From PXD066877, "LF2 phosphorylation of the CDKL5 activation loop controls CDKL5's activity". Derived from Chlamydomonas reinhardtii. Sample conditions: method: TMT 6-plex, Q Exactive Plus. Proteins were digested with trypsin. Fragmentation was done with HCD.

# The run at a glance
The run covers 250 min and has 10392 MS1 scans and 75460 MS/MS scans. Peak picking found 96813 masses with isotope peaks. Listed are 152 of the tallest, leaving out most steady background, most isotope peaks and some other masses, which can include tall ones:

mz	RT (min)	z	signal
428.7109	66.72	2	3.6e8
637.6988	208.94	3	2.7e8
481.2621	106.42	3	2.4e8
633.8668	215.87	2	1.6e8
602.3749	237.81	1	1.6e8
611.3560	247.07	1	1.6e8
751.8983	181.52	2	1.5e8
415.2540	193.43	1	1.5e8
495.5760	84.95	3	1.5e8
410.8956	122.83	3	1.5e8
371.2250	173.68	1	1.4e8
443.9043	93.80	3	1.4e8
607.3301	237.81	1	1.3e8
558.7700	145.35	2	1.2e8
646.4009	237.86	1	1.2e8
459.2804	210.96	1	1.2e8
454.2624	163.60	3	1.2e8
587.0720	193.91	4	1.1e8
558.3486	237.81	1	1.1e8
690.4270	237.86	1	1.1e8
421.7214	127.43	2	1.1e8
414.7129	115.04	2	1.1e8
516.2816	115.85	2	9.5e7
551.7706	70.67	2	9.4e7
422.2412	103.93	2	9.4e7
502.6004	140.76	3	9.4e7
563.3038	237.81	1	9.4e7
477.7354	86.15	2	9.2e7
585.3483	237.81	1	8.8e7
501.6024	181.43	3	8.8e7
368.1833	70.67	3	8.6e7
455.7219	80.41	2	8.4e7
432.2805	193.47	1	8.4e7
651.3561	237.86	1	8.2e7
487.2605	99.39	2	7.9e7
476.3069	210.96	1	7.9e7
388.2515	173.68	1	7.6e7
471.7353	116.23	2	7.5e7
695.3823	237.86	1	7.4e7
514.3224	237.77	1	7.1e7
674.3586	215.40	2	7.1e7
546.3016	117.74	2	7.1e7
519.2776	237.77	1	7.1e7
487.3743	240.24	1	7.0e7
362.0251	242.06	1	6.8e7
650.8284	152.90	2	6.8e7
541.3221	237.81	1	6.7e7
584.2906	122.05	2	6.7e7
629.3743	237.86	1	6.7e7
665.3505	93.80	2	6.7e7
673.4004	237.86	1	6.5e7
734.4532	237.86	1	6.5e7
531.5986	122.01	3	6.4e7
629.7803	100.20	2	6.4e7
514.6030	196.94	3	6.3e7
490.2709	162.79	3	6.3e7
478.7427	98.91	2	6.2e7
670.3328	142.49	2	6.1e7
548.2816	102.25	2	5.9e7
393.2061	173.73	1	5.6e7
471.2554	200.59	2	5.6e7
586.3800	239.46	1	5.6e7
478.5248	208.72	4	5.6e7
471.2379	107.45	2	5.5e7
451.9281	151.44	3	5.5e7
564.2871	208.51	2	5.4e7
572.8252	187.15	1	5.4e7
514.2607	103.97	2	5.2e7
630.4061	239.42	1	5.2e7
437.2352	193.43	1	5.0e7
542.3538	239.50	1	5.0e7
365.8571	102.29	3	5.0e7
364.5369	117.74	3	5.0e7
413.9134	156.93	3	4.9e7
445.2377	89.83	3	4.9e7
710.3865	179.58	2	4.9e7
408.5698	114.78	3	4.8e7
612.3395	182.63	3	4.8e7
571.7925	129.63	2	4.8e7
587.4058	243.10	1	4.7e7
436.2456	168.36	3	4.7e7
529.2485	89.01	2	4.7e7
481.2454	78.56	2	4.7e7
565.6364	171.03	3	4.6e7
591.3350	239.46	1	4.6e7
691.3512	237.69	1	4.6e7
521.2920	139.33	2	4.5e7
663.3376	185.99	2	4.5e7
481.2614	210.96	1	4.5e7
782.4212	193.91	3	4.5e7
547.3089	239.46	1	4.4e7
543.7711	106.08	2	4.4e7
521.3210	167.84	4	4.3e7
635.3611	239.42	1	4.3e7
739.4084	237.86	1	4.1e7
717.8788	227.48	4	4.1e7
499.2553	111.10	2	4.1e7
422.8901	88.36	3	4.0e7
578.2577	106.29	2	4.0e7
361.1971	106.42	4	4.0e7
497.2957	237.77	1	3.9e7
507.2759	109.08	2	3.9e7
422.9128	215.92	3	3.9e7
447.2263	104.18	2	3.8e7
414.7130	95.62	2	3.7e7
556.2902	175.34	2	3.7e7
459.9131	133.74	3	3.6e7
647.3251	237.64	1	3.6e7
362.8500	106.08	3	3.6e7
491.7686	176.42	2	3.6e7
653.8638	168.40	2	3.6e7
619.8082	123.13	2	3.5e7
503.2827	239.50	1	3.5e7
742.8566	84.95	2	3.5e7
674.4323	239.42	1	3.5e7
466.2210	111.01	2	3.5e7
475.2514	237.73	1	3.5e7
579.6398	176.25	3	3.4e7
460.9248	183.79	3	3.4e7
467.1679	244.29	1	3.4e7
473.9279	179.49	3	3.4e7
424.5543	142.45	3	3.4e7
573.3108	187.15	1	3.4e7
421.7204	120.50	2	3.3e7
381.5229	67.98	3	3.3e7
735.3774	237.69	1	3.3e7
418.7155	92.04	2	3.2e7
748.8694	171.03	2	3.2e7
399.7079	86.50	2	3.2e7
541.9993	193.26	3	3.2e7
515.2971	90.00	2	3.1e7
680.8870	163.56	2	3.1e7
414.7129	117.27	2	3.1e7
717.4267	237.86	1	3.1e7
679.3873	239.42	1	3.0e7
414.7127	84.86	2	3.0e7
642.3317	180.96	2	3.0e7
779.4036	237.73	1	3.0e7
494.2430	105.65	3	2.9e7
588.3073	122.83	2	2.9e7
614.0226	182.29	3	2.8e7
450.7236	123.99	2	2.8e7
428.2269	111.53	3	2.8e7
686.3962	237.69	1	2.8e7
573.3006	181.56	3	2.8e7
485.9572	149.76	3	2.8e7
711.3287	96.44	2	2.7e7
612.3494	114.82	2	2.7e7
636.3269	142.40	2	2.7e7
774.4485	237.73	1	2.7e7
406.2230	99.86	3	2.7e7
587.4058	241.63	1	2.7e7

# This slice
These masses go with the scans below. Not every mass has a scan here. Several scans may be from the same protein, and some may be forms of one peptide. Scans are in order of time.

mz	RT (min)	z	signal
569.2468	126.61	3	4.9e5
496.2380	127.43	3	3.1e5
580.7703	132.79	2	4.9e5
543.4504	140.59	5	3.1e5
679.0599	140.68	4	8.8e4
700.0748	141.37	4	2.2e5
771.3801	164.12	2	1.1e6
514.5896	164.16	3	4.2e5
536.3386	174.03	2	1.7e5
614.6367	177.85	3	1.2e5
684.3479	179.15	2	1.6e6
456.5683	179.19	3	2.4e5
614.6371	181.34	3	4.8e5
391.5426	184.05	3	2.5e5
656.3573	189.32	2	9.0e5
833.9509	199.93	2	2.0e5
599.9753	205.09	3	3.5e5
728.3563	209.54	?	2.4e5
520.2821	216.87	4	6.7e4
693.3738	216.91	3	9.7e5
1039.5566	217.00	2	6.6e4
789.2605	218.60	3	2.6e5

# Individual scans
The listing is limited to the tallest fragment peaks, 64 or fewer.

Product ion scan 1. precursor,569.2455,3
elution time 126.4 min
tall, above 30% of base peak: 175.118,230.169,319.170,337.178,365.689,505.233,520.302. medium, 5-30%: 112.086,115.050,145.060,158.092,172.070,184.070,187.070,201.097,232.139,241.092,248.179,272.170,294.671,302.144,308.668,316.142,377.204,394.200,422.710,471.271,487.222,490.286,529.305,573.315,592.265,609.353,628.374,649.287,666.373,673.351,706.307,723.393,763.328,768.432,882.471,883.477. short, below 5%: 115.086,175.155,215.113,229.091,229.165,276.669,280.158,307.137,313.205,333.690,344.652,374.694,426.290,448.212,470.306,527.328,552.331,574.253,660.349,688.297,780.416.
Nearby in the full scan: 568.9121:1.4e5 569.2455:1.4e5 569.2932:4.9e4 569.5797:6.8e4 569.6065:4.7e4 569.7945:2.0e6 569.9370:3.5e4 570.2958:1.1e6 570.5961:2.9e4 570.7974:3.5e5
Leading candidate: [+229.1629]-YT[+79.9663]GGDVAPFFS[+79.9663]R
Certainty: low, 50%
Next best: [+229.1629]-Y[+79.9663]TGGDVAPFFS[+79.9663]R - low, 40%
Same sequence; the site is what is uncertain.
Source protein: Gelsolin-like domain-containing protein (CHLRE_12g555550v5, A0A2K3D5U6)
Peak annotations, taking the likeliest candidate: y1 = 175.118, b2 = 574.253, b4 = 688.297, y1-NH3 = 158.092, imm. R-NH3 = 112.086, tag ion = 230.169

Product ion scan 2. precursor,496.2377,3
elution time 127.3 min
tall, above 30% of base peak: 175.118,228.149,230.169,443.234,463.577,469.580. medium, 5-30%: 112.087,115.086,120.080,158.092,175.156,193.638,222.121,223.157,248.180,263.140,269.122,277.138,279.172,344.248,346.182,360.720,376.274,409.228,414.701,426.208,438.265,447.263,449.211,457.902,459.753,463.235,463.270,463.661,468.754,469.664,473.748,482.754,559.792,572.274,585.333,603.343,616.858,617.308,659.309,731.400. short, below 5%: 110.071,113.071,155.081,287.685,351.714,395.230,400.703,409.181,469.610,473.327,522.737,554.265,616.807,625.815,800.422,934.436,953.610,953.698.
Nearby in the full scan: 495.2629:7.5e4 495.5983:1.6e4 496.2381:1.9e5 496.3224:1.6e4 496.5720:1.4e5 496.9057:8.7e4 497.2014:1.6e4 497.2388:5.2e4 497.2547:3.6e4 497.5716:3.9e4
Leading candidate: [+229.1629]-RS[+79.9663]FQSEPGNR
Certainty: very high, 99%
Source protein: PAS domain-containing protein (CHLRE_02g142166v5, A0A2K3E4J2)
Peak annotations: y1 = 175.118, y3 = 346.182, y4 = 443.234, y4++ = 222.121, y5 = 572.274, y6 = 659.309, y8 = 934.436, b1++ = 193.638, b2++ = 277.138, b4++ = 414.701, b6++ = 522.737, y1-NH3 = 158.092, y4-NH3 = 426.208, y5-H2O = 554.265, b2-H3PO4++ = 228.149, b5-H3PO4++ = 409.228, b5-H2O++ = 449.211, b6-H3PO4++ = 473.748, precursor-H3PO4+++ = 463.577, int(PG) = 155.081, int(PGN) = 269.122, imm. R-NH3 = 112.087, imm. F = 120.080, tag ion = 230.169

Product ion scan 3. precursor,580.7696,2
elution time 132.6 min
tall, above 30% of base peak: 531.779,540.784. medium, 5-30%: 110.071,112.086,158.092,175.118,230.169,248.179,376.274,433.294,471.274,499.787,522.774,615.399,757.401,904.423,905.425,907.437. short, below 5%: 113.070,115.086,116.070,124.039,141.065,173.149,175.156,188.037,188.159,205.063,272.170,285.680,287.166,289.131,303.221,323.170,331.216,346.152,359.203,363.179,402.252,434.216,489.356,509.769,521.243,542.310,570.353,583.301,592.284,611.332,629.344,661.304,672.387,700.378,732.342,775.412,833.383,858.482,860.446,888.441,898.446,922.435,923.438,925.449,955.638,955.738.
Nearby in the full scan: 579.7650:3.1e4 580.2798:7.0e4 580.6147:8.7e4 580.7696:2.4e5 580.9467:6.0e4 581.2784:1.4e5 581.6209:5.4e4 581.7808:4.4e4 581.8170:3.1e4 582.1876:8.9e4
Leading candidate: [+229.1629]-TAS[+79.9663]ASAGMR
Certainty: very high, 99%
Source protein: PAS domain-containing protein (CHLRE_02g142166v5, A0A2K3E4J2)
Peak annotations: y1 = 175.118, y3 = 363.179, y4 = 434.216, y5 = 521.243, y6 = 592.284, b1 = 331.216, b2 = 402.252, y1-NH3 = 158.092, y2-NH3 = 289.131, y3-NH3 = 346.152, y7-H3PO4 = 661.304, y8-H3PO4 = 732.342, b3-H3PO4 = 471.274, b4-H3PO4 = 542.310, b5-H3PO4 = 629.344, b6-H3PO4 = 700.378, b7-H3PO4 = 757.401, b8-H3PO4 = 888.441, a1 = 303.221, precursor-H3PO4++ = 531.779, imm. R-NH3 = 112.086, tag ion = 230.169

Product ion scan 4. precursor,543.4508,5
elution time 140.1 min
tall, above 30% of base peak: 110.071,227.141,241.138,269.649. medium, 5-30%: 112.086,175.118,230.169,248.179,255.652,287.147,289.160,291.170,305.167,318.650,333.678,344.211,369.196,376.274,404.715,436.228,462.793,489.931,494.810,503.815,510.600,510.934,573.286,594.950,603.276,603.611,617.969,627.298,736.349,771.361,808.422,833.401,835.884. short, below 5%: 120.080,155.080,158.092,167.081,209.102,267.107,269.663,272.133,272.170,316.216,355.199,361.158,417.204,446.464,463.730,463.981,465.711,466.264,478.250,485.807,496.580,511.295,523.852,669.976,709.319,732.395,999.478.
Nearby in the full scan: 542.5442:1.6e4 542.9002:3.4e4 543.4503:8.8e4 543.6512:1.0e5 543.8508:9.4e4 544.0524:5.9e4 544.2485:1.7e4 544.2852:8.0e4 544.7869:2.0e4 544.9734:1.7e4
Leading candidate: [+229.1629]-GGHGAGAAHEQEREPS[+79.9663]PYHFNR
Certainty: very high, 99%
Source protein: PAS domain-containing protein (CHLRE_02g142166v5, A0A2K3E4J2)
Peak annotations: y1 = 175.118, y2 = 289.160, y3 = 436.228, y4 = 573.286, y4++ = 287.147, y5 = 736.349, y6 = 833.401, y6++ = 417.204, b2 = 344.211, b3++ = 241.138, b4++ = 269.649, b5++ = 305.167, b6++ = 333.678, b7++ = 369.196, b8 = 808.422, b8++ = 404.715, b13+++ = 496.580, y1-NH3 = 158.092, y2-NH3 = 272.133, y8-H3PO4 = 999.478, y12-H3PO4++ = 771.361, y13-H3PO4++ = 835.884, a2 = 316.216, precursor-H3PO4^5 = 523.852, int(AH) = 209.102, int(HE) = 267.107, imm. H = 110.071, imm. R-NH3 = 112.086, imm. F = 120.080, tag ion = 230.169

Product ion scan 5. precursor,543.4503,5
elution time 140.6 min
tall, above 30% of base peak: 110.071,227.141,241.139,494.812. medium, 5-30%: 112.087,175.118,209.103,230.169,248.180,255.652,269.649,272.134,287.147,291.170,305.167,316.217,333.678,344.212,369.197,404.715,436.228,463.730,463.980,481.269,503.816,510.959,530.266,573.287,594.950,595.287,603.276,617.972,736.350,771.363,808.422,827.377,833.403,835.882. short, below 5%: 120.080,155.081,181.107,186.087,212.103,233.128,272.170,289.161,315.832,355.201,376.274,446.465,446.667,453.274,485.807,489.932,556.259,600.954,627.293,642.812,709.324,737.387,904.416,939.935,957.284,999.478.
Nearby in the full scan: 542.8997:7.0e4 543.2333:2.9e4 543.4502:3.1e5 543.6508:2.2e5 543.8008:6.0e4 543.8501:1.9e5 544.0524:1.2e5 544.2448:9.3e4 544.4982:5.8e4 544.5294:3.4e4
The same precursor as scan 4. Recurring here: scan 4's b8++, y1, y2, y3, y4, y4++, y5 and y6.
Leading candidate: [+229.1629]-GGHGAGAAHEQEREPS[+79.9663]PYHFNR
Certainty: very high, 99%
Source protein: PAS domain-containing protein (CHLRE_02g142166v5, A0A2K3E4J2)
Peak annotations: y1 = 175.118, y2 = 289.161, y3 = 436.228, y4 = 573.287, y4++ = 287.147, y5 = 736.350, y6 = 833.403, b2 = 344.212, b3 = 481.269, b3++ = 241.139, b4++ = 269.649, b5++ = 305.167, b6++ = 333.678, b7 = 737.387, b7++ = 369.197, b8 = 808.422, b8++ = 404.715, b9+++ = 315.832, y2-NH3 = 272.134, y4-NH3 = 556.259, y8-H3PO4 = 999.478, y10-H3PO4++ = 642.812, y12-H3PO4++ = 771.363, y13-H3PO4++ = 835.882, y14-H3PO4++ = 904.416, y15-H3PO4++ = 939.935, a2 = 316.217, a3 = 453.274, int(AH-CO) = 181.107, int(GAG) = 186.087, int(AH) = 209.103, imm. H = 110.071, imm. R-NH3 = 112.087, imm. F = 120.080, tag ion = 230.169

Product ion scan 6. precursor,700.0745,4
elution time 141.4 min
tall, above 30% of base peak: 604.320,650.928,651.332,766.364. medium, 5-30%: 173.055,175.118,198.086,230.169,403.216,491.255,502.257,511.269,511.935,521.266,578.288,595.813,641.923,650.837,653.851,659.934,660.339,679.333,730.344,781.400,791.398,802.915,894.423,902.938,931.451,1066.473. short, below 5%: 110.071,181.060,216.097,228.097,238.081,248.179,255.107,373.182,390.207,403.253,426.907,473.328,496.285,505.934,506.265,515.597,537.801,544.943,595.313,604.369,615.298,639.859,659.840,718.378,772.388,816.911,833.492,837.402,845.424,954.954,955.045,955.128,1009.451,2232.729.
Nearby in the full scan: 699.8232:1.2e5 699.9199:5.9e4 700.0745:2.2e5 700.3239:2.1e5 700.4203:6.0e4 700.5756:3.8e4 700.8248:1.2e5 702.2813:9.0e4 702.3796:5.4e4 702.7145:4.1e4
Leading candidate: [+229.1629]-RGPGVHTGTDVES[+79.9663]GAGDGASTSTTNR picked at isotope +1
Certainty: very high, 98%
Source protein: PAS domain-containing protein (CHLRE_02g142166v5, A0A2K3E4J2)
Peak annotations: y1 = 175.118, y3 = 390.207, y4 = 491.255, y5 = 578.288, y6 = 679.333, y7 = 766.364, y8 = 837.402, y9 = 894.423, y10 = 1009.451, y11 = 1066.473, b6 = 833.492, b8++ = 496.285, b10++ = 604.320, b10+++ = 403.216, b11++ = 653.851, b12++ = 718.378, y3-NH3 = 373.182, b9-H2O++ = 537.801, b10-H2O++ = 595.313, b10-NH3++ = 595.813, b14-H3PO4++ = 781.400, b15-H3PO4++ = 816.911, b16-H3PO4++ = 845.424, b17-H3PO4++ = 902.938, b18-H3PO4++ = 931.451, int(GD) = 173.055, int(TN-H2O) = 198.086, int(TN) = 216.097, imm. H = 110.071, tag ion = 230.169

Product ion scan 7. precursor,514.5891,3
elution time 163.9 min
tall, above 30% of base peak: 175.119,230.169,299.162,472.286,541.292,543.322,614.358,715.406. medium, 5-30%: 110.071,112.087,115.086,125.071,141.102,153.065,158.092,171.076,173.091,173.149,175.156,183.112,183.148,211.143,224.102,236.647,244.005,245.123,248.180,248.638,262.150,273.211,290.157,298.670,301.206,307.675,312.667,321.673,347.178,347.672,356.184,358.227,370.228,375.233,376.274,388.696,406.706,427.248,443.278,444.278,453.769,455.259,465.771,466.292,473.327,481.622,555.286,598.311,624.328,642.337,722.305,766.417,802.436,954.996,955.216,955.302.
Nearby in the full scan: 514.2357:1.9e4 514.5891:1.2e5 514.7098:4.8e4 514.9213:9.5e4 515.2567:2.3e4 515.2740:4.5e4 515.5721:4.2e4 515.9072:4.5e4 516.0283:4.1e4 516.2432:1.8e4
Leading candidate: [+229.1629]-AGS[+79.9663]NTSTAAPLSR
Certainty: very high, 99%
Source protein: PAS domain-containing protein (CHLRE_02g142166v5, A0A2K3E4J2)
Peak annotations: y1 = 175.119, y2 = 262.150, y3 = 375.233, y4 = 472.286, y4++ = 236.647, y5 = 543.322, y6 = 614.358, y7 = 715.406, y8 = 802.436, b1 = 301.206, b2 = 358.227, y1-NH3 = 158.092, y2-NH3 = 245.123, y4-NH3 = 455.259, b3-H3PO4 = 427.248, b4-H3PO4 = 541.292, b5-H3PO4 = 642.337, b5-H2O = 722.305, a1 = 273.211, int(TA) = 173.091, int(PL-CO) = 183.148, int(PL) = 211.143, imm. R-NH3 = 112.087, tag ion = 230.169

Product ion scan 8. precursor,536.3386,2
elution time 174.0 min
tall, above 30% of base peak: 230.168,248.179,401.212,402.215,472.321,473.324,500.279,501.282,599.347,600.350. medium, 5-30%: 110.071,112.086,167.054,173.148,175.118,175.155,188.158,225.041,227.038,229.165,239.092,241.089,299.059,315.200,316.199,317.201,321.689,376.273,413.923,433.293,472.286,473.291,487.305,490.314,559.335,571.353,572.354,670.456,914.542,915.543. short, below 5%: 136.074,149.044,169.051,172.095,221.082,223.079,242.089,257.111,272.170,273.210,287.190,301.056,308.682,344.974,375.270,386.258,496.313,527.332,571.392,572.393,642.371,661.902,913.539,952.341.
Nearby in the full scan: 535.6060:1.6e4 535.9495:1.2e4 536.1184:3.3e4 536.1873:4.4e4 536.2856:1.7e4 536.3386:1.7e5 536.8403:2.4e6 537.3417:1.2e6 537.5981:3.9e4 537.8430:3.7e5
Leading candidate: unidentified

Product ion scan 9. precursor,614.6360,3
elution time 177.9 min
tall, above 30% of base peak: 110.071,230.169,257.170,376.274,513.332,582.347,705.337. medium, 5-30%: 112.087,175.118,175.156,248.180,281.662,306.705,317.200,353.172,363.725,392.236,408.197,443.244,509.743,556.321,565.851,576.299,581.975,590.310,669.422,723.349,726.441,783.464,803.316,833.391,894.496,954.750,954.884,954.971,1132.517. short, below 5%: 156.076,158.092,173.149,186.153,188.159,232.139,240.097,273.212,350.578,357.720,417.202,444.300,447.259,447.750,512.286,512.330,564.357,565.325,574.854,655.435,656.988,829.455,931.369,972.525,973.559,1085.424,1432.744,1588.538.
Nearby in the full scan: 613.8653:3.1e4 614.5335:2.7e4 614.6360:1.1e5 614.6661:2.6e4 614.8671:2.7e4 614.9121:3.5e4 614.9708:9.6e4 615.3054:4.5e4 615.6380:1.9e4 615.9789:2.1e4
Leading candidate: [+229.1629]-SGS[+79.9663]FDQQGGGVHK[+229.1629]
Certainty: high, 95%
Next best: [+229.1629]-S[+79.9663]GSFDQQGGGVHK[+229.1629] - very low, 5%
Same sequence; the site is what is uncertain.
Source protein: PAS domain-containing protein (CHLRE_02g142166v5, A0A2K3E4J2)
Peak annotations, taking the likeliest candidate: y1 = 376.274, y2 = 513.332, y2++ = 257.170, y3++ = 306.705, y4 = 669.422, y5 = 726.441, y5++ = 363.725, y6 = 783.464, y6++ = 392.236, b1 = 317.200, b5 = 803.316, b6 = 931.369, y7-NH3 = 894.496, y7-NH3++ = 447.750, b3-H3PO4 = 443.244, b4-H3PO4 = 590.310, b5-H3PO4 = 705.337, b6-H3PO4 = 833.391, b10-H3PO4 = 1132.517, precursor-H3PO4+++ = 581.975, imm. H = 110.071, tag ion = 230.169

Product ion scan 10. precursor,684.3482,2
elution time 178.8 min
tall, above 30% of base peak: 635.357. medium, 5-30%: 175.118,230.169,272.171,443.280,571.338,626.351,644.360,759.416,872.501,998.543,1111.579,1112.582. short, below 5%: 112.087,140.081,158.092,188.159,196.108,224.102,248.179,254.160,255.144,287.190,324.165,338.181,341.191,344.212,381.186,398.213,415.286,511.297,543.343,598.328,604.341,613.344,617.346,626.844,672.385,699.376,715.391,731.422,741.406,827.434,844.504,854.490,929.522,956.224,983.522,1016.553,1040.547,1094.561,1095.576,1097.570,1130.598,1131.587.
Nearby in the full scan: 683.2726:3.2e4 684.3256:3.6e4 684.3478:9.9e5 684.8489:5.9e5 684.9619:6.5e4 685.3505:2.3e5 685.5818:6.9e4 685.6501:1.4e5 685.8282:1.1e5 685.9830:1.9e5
Leading candidate: [+229.1629]-GGVQTSLGS[+79.9663]PR
Certainty: very high, 99%
Source protein: Uncharacterized protein (CHLRE_03g201600v5, A0A2K3DZC0)
Peak annotations: y1 = 175.118, y2 = 272.171, b1 = 287.190, b2 = 344.212, b3 = 443.280, b4 = 571.338, b5 = 672.385, b6 = 759.416, b7 = 872.501, b8 = 929.522, y1-NH3 = 158.092, y2-H2O = 254.160, y2-NH3 = 255.144, y3-H3PO4 = 341.191, y4-H3PO4 = 398.213, y5-H3PO4 = 511.297, y6-H3PO4 = 598.328, y7-H3PO4 = 699.376, y8-H3PO4 = 827.434, y10-H3PO4 = 983.522, b6-H2O = 741.406, b7-H2O = 854.490, b9-H3PO4 = 998.543, a3 = 415.286, a4 = 543.343, a6 = 731.422, a7 = 844.504, precursor-H3PO4++ = 635.357, imm. R-NH3 = 112.087, tag ion = 230.169

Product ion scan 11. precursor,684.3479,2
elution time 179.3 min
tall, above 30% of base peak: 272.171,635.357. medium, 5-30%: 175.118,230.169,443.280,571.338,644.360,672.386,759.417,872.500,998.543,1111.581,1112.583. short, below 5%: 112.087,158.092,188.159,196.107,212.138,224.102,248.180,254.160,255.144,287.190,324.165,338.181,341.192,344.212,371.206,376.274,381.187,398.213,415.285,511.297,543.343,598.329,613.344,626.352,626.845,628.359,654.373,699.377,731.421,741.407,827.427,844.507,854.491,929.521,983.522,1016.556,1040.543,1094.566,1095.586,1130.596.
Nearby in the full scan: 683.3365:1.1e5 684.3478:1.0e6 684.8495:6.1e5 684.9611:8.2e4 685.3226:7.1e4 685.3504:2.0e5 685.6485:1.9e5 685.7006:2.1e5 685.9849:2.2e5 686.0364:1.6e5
Same precursor as scan 10. The peaks in common include scan 10's b3, b4, b5, b6, b7, b8, y1 and y2.
Leading candidate: [+229.1629]-GGVQTSLGS[+79.9663]PR
Certainty: very high, 99%
Source protein: Uncharacterized protein (CHLRE_03g201600v5, A0A2K3DZC0)
Peak annotations: y1 = 175.118, y2 = 272.171, b1 = 287.190, b2 = 344.212, b3 = 443.280, b4 = 571.338, b5 = 672.386, b6 = 759.417, b7 = 872.500, b8 = 929.521, y1-NH3 = 158.092, y2-H2O = 254.160, y2-NH3 = 255.144, y3-H3PO4 = 341.192, y4-H3PO4 = 398.213, y5-H3PO4 = 511.297, y6-H3PO4 = 598.329, y7-H3PO4 = 699.377, y8-H3PO4 = 827.427, y10-H3PO4 = 983.522, b5-H2O = 654.373, b6-H2O = 741.407, b7-H2O = 854.491, b9-H3PO4 = 998.543, b10-H3PO4 = 1095.586, a3 = 415.285, a4 = 543.343, a6 = 731.421, a7 = 844.507, precursor-H3PO4++ = 635.357, imm. R-NH3 = 112.087, tag ion = 230.169

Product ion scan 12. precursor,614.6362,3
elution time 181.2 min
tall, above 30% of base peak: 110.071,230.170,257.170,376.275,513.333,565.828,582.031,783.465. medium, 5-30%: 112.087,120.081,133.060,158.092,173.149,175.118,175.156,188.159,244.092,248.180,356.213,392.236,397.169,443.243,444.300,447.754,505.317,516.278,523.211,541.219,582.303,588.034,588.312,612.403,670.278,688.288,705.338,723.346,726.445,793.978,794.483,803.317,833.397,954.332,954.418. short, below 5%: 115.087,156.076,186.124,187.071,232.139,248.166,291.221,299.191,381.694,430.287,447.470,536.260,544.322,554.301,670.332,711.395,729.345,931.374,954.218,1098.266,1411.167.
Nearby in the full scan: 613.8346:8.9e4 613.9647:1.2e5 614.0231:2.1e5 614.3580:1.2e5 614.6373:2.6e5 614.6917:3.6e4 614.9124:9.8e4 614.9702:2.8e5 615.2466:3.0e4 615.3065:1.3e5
The same precursor as scan 9, but 3 min later. A modification may sit on another residue here, which would move the fragments between the two sites. The peaks in common include scan 9's b5, b6, y1, y2, y2++, y5, y6 and y6++.
Leading candidate: [+229.1629]-S[+79.9663]GSFDQQGGGVHK[+229.1629]
Certainty: very high, 99%
Source protein: PAS domain-containing protein (CHLRE_02g142166v5, A0A2K3E4J2)
Peak annotations: y1 = 376.275, y2 = 513.333, y2++ = 257.170, y3 = 612.403, y5 = 726.445, y6 = 783.465, y6++ = 392.236, b1 = 397.169, b3 = 541.219, b4 = 688.288, b5 = 803.317, b6 = 931.374, y7-NH3++ = 447.754, b2-H3PO4 = 356.213, b3-H3PO4 = 443.243, b3-H2O = 523.211, b4-H2O = 670.278, b5-H3PO4 = 705.338, b6-H3PO4 = 833.397, int(DQ) = 244.092, imm. H = 110.071, imm. F = 120.081, tag ion = 230.170

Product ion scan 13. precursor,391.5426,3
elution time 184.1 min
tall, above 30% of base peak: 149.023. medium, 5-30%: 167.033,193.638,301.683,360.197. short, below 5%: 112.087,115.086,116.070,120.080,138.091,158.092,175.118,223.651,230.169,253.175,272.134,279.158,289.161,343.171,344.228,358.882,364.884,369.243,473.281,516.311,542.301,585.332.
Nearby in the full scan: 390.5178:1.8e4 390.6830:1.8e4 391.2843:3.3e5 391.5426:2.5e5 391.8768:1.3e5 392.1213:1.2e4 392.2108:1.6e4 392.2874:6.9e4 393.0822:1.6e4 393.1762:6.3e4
Leading candidate: [+229.1629]-RFS[+79.9663]IAGGR
Certainty: very high, 99%
Source protein: PAS domain-containing protein (CHLRE_02g142166v5, A0A2K3E4J2)
Peak annotations: y1 = 175.118, y3 = 289.161, y4 = 360.197, y5 = 473.281, b1++ = 193.638, y1-NH3 = 158.092, y3-NH3 = 272.134, y4-NH3 = 343.171, y6-H3PO4 = 542.301, b2-NH3 = 516.311, b3-H3PO4++ = 301.683, precursor-H3PO4+++ = 358.882, imm. R-NH3 = 112.087, imm. F = 120.080, tag ion = 230.169

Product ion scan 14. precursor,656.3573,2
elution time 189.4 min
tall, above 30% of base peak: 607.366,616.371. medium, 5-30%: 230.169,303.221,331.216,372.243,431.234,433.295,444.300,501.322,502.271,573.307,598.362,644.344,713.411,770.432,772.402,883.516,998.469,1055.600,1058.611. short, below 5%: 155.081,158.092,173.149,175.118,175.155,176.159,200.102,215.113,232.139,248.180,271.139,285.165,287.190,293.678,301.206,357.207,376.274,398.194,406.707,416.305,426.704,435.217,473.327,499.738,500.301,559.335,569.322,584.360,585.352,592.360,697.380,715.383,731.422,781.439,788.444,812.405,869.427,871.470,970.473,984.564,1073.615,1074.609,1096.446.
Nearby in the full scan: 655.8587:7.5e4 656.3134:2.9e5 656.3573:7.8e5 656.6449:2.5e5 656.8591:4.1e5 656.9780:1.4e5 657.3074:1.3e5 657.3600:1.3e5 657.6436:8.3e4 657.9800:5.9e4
Leading candidate: [+229.1629]-TLGPGGS[+79.9663]GK[+229.1629]
Certainty: very high, 99%
Source protein: PAS domain-containing protein (CHLRE_02g142166v5, A0A2K3E4J2)
Peak annotations: y1 = 376.274, y2 = 433.295, b1 = 331.216, b2 = 444.300, b3 = 501.322, y4-H3PO4 = 559.335, y6-H3PO4 = 713.411, y6-H3PO4++ = 357.207, y7-H3PO4 = 770.432, y8-H3PO4 = 883.516, b7-H3PO4 = 781.439, a1 = 303.221, a2 = 416.305, a3 = 473.327, precursor-H3PO4++ = 607.366, int(GP) = 155.081, tag ion = 230.169

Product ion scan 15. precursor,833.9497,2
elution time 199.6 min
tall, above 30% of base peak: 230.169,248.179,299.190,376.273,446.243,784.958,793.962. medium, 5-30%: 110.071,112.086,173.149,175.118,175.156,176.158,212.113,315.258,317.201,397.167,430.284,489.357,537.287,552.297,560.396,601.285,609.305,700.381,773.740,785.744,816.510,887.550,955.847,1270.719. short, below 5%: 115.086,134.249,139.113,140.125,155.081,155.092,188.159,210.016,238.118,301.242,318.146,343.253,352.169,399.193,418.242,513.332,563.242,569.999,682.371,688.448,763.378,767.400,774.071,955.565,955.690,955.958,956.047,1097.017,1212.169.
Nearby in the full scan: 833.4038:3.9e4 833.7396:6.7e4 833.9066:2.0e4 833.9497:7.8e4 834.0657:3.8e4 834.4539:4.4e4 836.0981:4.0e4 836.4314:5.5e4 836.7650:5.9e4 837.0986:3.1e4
Leading candidate: [+229.1629]-S[+79.9663]PSAQAQQAIK[+229.1629]
Certainty: very high, 99%
Source protein: Flagellar associated protein (CHLRE_03g146587v5, A8J2V7)
Peak annotations: y1 = 376.273, y2 = 489.357, y3 = 560.396, y4 = 688.448, y5 = 816.510, y6 = 887.550, y10 = 1270.719, b1 = 397.167, b3-H2O = 563.242, b5-H3PO4 = 682.371, precursor-H3PO4++ = 784.958, int(AQAQ) = 399.193, tag ion = 230.169

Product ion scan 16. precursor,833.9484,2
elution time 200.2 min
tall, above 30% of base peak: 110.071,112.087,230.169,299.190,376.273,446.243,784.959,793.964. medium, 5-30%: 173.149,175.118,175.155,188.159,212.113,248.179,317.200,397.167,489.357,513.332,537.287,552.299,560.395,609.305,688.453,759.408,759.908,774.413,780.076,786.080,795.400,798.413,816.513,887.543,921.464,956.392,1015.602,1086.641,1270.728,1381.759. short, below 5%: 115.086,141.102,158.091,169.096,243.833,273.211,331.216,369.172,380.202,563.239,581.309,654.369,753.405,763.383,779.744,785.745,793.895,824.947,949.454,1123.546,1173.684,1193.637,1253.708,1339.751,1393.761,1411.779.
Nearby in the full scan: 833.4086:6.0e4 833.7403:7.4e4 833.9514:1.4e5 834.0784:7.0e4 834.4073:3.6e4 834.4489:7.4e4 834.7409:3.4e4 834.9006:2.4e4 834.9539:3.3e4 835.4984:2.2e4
The same precursor as scan 15. Recurring here: that scan's b1, y1, y2, y3, y4, y5, y6 and y10.
Leading candidate: [+229.1629]-S[+79.9663]PSAQAQQAIK[+229.1629]
Certainty: very high, 99%
Source protein: Flagellar associated protein (CHLRE_03g146587v5, A8J2V7)
Peak annotations: y1 = 376.273, y2 = 489.357, y3 = 560.395, y4 = 688.453, y5 = 816.513, y6 = 887.543, y7 = 1015.602, y8 = 1086.641, y9 = 1173.684, y10 = 1270.728, b1 = 397.167, y10-NH3 = 1253.708, b3-H2O = 563.239, b6-H3PO4 = 753.405, b10-H3PO4 = 1193.637, a1 = 369.172, precursor-H3PO4++ = 784.959, precursor-H2O++ = 824.947, tag ion = 230.169

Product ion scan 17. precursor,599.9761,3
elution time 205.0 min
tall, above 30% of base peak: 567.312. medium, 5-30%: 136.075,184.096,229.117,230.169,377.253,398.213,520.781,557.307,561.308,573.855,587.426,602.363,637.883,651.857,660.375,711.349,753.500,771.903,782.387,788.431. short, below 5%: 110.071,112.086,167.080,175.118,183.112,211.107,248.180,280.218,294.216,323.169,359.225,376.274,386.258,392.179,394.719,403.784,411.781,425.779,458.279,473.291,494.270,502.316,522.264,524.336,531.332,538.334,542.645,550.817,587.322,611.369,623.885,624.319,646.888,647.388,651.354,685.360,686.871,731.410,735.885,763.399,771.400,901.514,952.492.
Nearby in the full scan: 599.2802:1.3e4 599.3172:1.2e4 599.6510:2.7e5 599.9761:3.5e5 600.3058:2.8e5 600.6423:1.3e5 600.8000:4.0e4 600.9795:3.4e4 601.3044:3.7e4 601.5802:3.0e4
Leading candidate: [+229.1629]-TSLEAGLASSRPGS[+79.9663]R
Certainty: high, 85%
Next best: [+229.1629]-TSLEAGLASS[+79.9663]RPGSR - very low, 5%
Same sequence; the site is what is uncertain.
Source protein: PAS domain-containing protein (CHLRE_02g142166v5, A0A2K3E4J2)
Peak annotations, taking the likeliest candidate: y1 = 175.118, b3 = 531.332, b4 = 660.375, b5 = 731.410, b6 = 788.431, b7 = 901.514, b11++ = 651.857, y4-H3PO4 = 398.213, y11-H3PO4++ = 520.781, y14-H3PO4++ = 685.360, precursor-H3PO4+++ = 567.312, imm. R-NH3 = 112.086, tag ion = 230.169

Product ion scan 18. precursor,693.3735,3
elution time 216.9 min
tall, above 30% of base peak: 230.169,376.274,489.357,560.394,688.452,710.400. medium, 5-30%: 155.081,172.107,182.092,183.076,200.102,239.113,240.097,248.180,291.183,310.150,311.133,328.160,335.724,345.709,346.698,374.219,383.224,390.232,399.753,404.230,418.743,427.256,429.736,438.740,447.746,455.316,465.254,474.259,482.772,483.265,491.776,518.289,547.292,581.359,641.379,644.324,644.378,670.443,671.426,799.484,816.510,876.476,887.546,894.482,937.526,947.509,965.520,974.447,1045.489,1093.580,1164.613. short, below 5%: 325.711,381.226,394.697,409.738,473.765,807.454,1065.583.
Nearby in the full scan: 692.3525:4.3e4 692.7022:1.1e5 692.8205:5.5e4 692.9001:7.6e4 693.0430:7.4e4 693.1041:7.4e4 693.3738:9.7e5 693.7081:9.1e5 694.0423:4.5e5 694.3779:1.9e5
Relative to scan 15, the neutral mass is about 411.21 Da heavier. Recurring here: that scan's y1, y2, y3, y4, y5 and y6.
Leading candidate: [+42.0106]-SGPK[+229.1629]S[+79.9663]PSAQAQQAIK[+229.1629]
Certainty: high, 95%
Source protein: Flagellar associated protein (CHLRE_03g146587v5, A8J2V7)
Peak annotations: y1 = 376.274, y2 = 489.357, y3 = 560.394, y4 = 688.452, y5 = 816.510, y6 = 887.546, b4 = 641.379, y4-H2O = 670.443, y4-NH3 = 671.426, y5-NH3 = 799.484, b5-H3PO4 = 710.400, b6-H3PO4 = 807.454, b6-H3PO4++ = 404.230, b7-H3PO4 = 894.482, b7-H2O = 974.447, b7-H3PO4++ = 447.746, b8-H3PO4 = 965.520, b8-H2O = 1045.489, b8-H3PO4++ = 483.265, b9-H3PO4 = 1093.580, b9-H3PO4++ = 547.292, b10-H3PO4 = 1164.613, int(GP) = 155.081, int(AQ-CO) = 172.107, int(AQ) = 200.102, int(QAQ) = 328.160, int(PK[+229.1629]) = 455.316, tag ion = 230.169

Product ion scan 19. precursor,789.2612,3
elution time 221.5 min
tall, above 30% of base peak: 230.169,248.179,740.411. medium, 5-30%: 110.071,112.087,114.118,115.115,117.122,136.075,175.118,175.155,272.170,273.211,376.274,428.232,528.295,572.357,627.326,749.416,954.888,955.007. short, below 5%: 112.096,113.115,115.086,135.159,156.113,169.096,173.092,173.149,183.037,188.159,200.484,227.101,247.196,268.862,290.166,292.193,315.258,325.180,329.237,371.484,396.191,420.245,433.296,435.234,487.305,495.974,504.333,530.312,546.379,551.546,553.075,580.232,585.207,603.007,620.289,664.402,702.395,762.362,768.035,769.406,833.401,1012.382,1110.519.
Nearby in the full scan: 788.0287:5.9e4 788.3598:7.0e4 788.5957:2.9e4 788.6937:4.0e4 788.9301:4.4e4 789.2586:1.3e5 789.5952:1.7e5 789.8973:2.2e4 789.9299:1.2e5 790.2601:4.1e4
Leading candidate: unknown

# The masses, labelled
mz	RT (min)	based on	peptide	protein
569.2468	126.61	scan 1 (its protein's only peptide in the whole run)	[+229.1629]-YT[+79.9663]GGDVAPFFS[+79.9663]R (site uncertain)	Gelsolin-like domain-containing protein (A0A2K3D5U6) (rests on one peptide)
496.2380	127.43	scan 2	[+229.1629]-RS[+79.9663]FQSEPGNR	PAS domain-containing protein (A0A2K3E4J2)
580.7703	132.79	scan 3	[+229.1629]-TAS[+79.9663]ASAGMR	PAS domain-containing protein (A0A2K3E4J2)
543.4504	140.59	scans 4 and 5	[+229.1629]-GGHGAGAAHEQEREPS[+79.9663]PYHFNR	PAS domain-containing protein (A0A2K3E4J2)
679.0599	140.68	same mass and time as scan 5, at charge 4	[+229.1629]-GGHGAGAAHEQEREPS[+79.9663]PYHFNR	PAS domain-containing protein (A0A2K3E4J2)
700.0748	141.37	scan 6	[+229.1629]-RGPGVHTGTDVES[+79.9663]GAGDGASTSTTNR picked at isotope +1	PAS domain-containing protein (A0A2K3E4J2)
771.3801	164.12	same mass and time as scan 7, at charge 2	[+229.1629]-AGS[+79.9663]NTSTAAPLSR	PAS domain-containing protein (A0A2K3E4J2)
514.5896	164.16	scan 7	[+229.1629]-AGS[+79.9663]NTSTAAPLSR	PAS domain-containing protein (A0A2K3E4J2)
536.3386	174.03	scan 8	unlabelled	-
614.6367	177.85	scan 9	[+229.1629]-SGS[+79.9663]FDQQGGGVHK[+229.1629] (site uncertain)	PAS domain-containing protein (A0A2K3E4J2)
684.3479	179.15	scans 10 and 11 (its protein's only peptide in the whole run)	[+229.1629]-GGVQTSLGS[+79.9663]PR	Uncharacterized protein (A0A2K3DZC0) (rests on one peptide)
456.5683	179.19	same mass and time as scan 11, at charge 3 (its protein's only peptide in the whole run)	[+229.1629]-GGVQTSLGS[+79.9663]PR	Uncharacterized protein (A0A2K3DZC0) (rests on one peptide)
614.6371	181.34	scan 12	[+229.1629]-S[+79.9663]GSFDQQGGGVHK[+229.1629]	PAS domain-containing protein (A0A2K3E4J2)
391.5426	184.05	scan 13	[+229.1629]-RFS[+79.9663]IAGGR	PAS domain-containing protein (A0A2K3E4J2)
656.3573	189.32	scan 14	[+229.1629]-TLGPGGS[+79.9663]GK[+229.1629]	PAS domain-containing protein (A0A2K3E4J2)
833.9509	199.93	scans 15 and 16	[+229.1629]-S[+79.9663]PSAQAQQAIK[+229.1629]	Flagellar associated protein (A8J2V7)
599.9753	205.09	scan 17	[+229.1629]-TSLEAGLASSRPGS[+79.9663]R (site uncertain)	PAS domain-containing protein (A0A2K3E4J2)
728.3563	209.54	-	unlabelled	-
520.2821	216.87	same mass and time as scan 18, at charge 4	[+42.0106]-SGPK[+229.1629]S[+79.9663]PSAQAQQAIK[+229.1629]	Flagellar associated protein (A8J2V7)
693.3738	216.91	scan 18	[+42.0106]-SGPK[+229.1629]S[+79.9663]PSAQAQQAIK[+229.1629]	Flagellar associated protein (A8J2V7)
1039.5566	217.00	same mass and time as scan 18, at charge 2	[+42.0106]-SGPK[+229.1629]S[+79.9663]PSAQAQQAIK[+229.1629]	Flagellar associated protein (A8J2V7)
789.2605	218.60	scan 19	unlabelled	-

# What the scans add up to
- Scans 2, 3, 4, 5, 6, 7, 9, 12, 13, 14 and 17: 9 peptides of PAS domain-containing protein (CHLRE_02g142166v5, A0A2K3E4J2). These scans cover residues 1406-1414, 1783-1808, 2170-2179, 2576-2583, 2714-2726, 2829-2850, 3010-3018, 3029-3041 and 3104-3118 of its 3198 residues.
- Scans 15, 16 and 18: 2 peptides of Flagellar associated protein (CHLRE_03g146587v5, A8J2V7). These scans cover residues 2-16 of its 183 residues.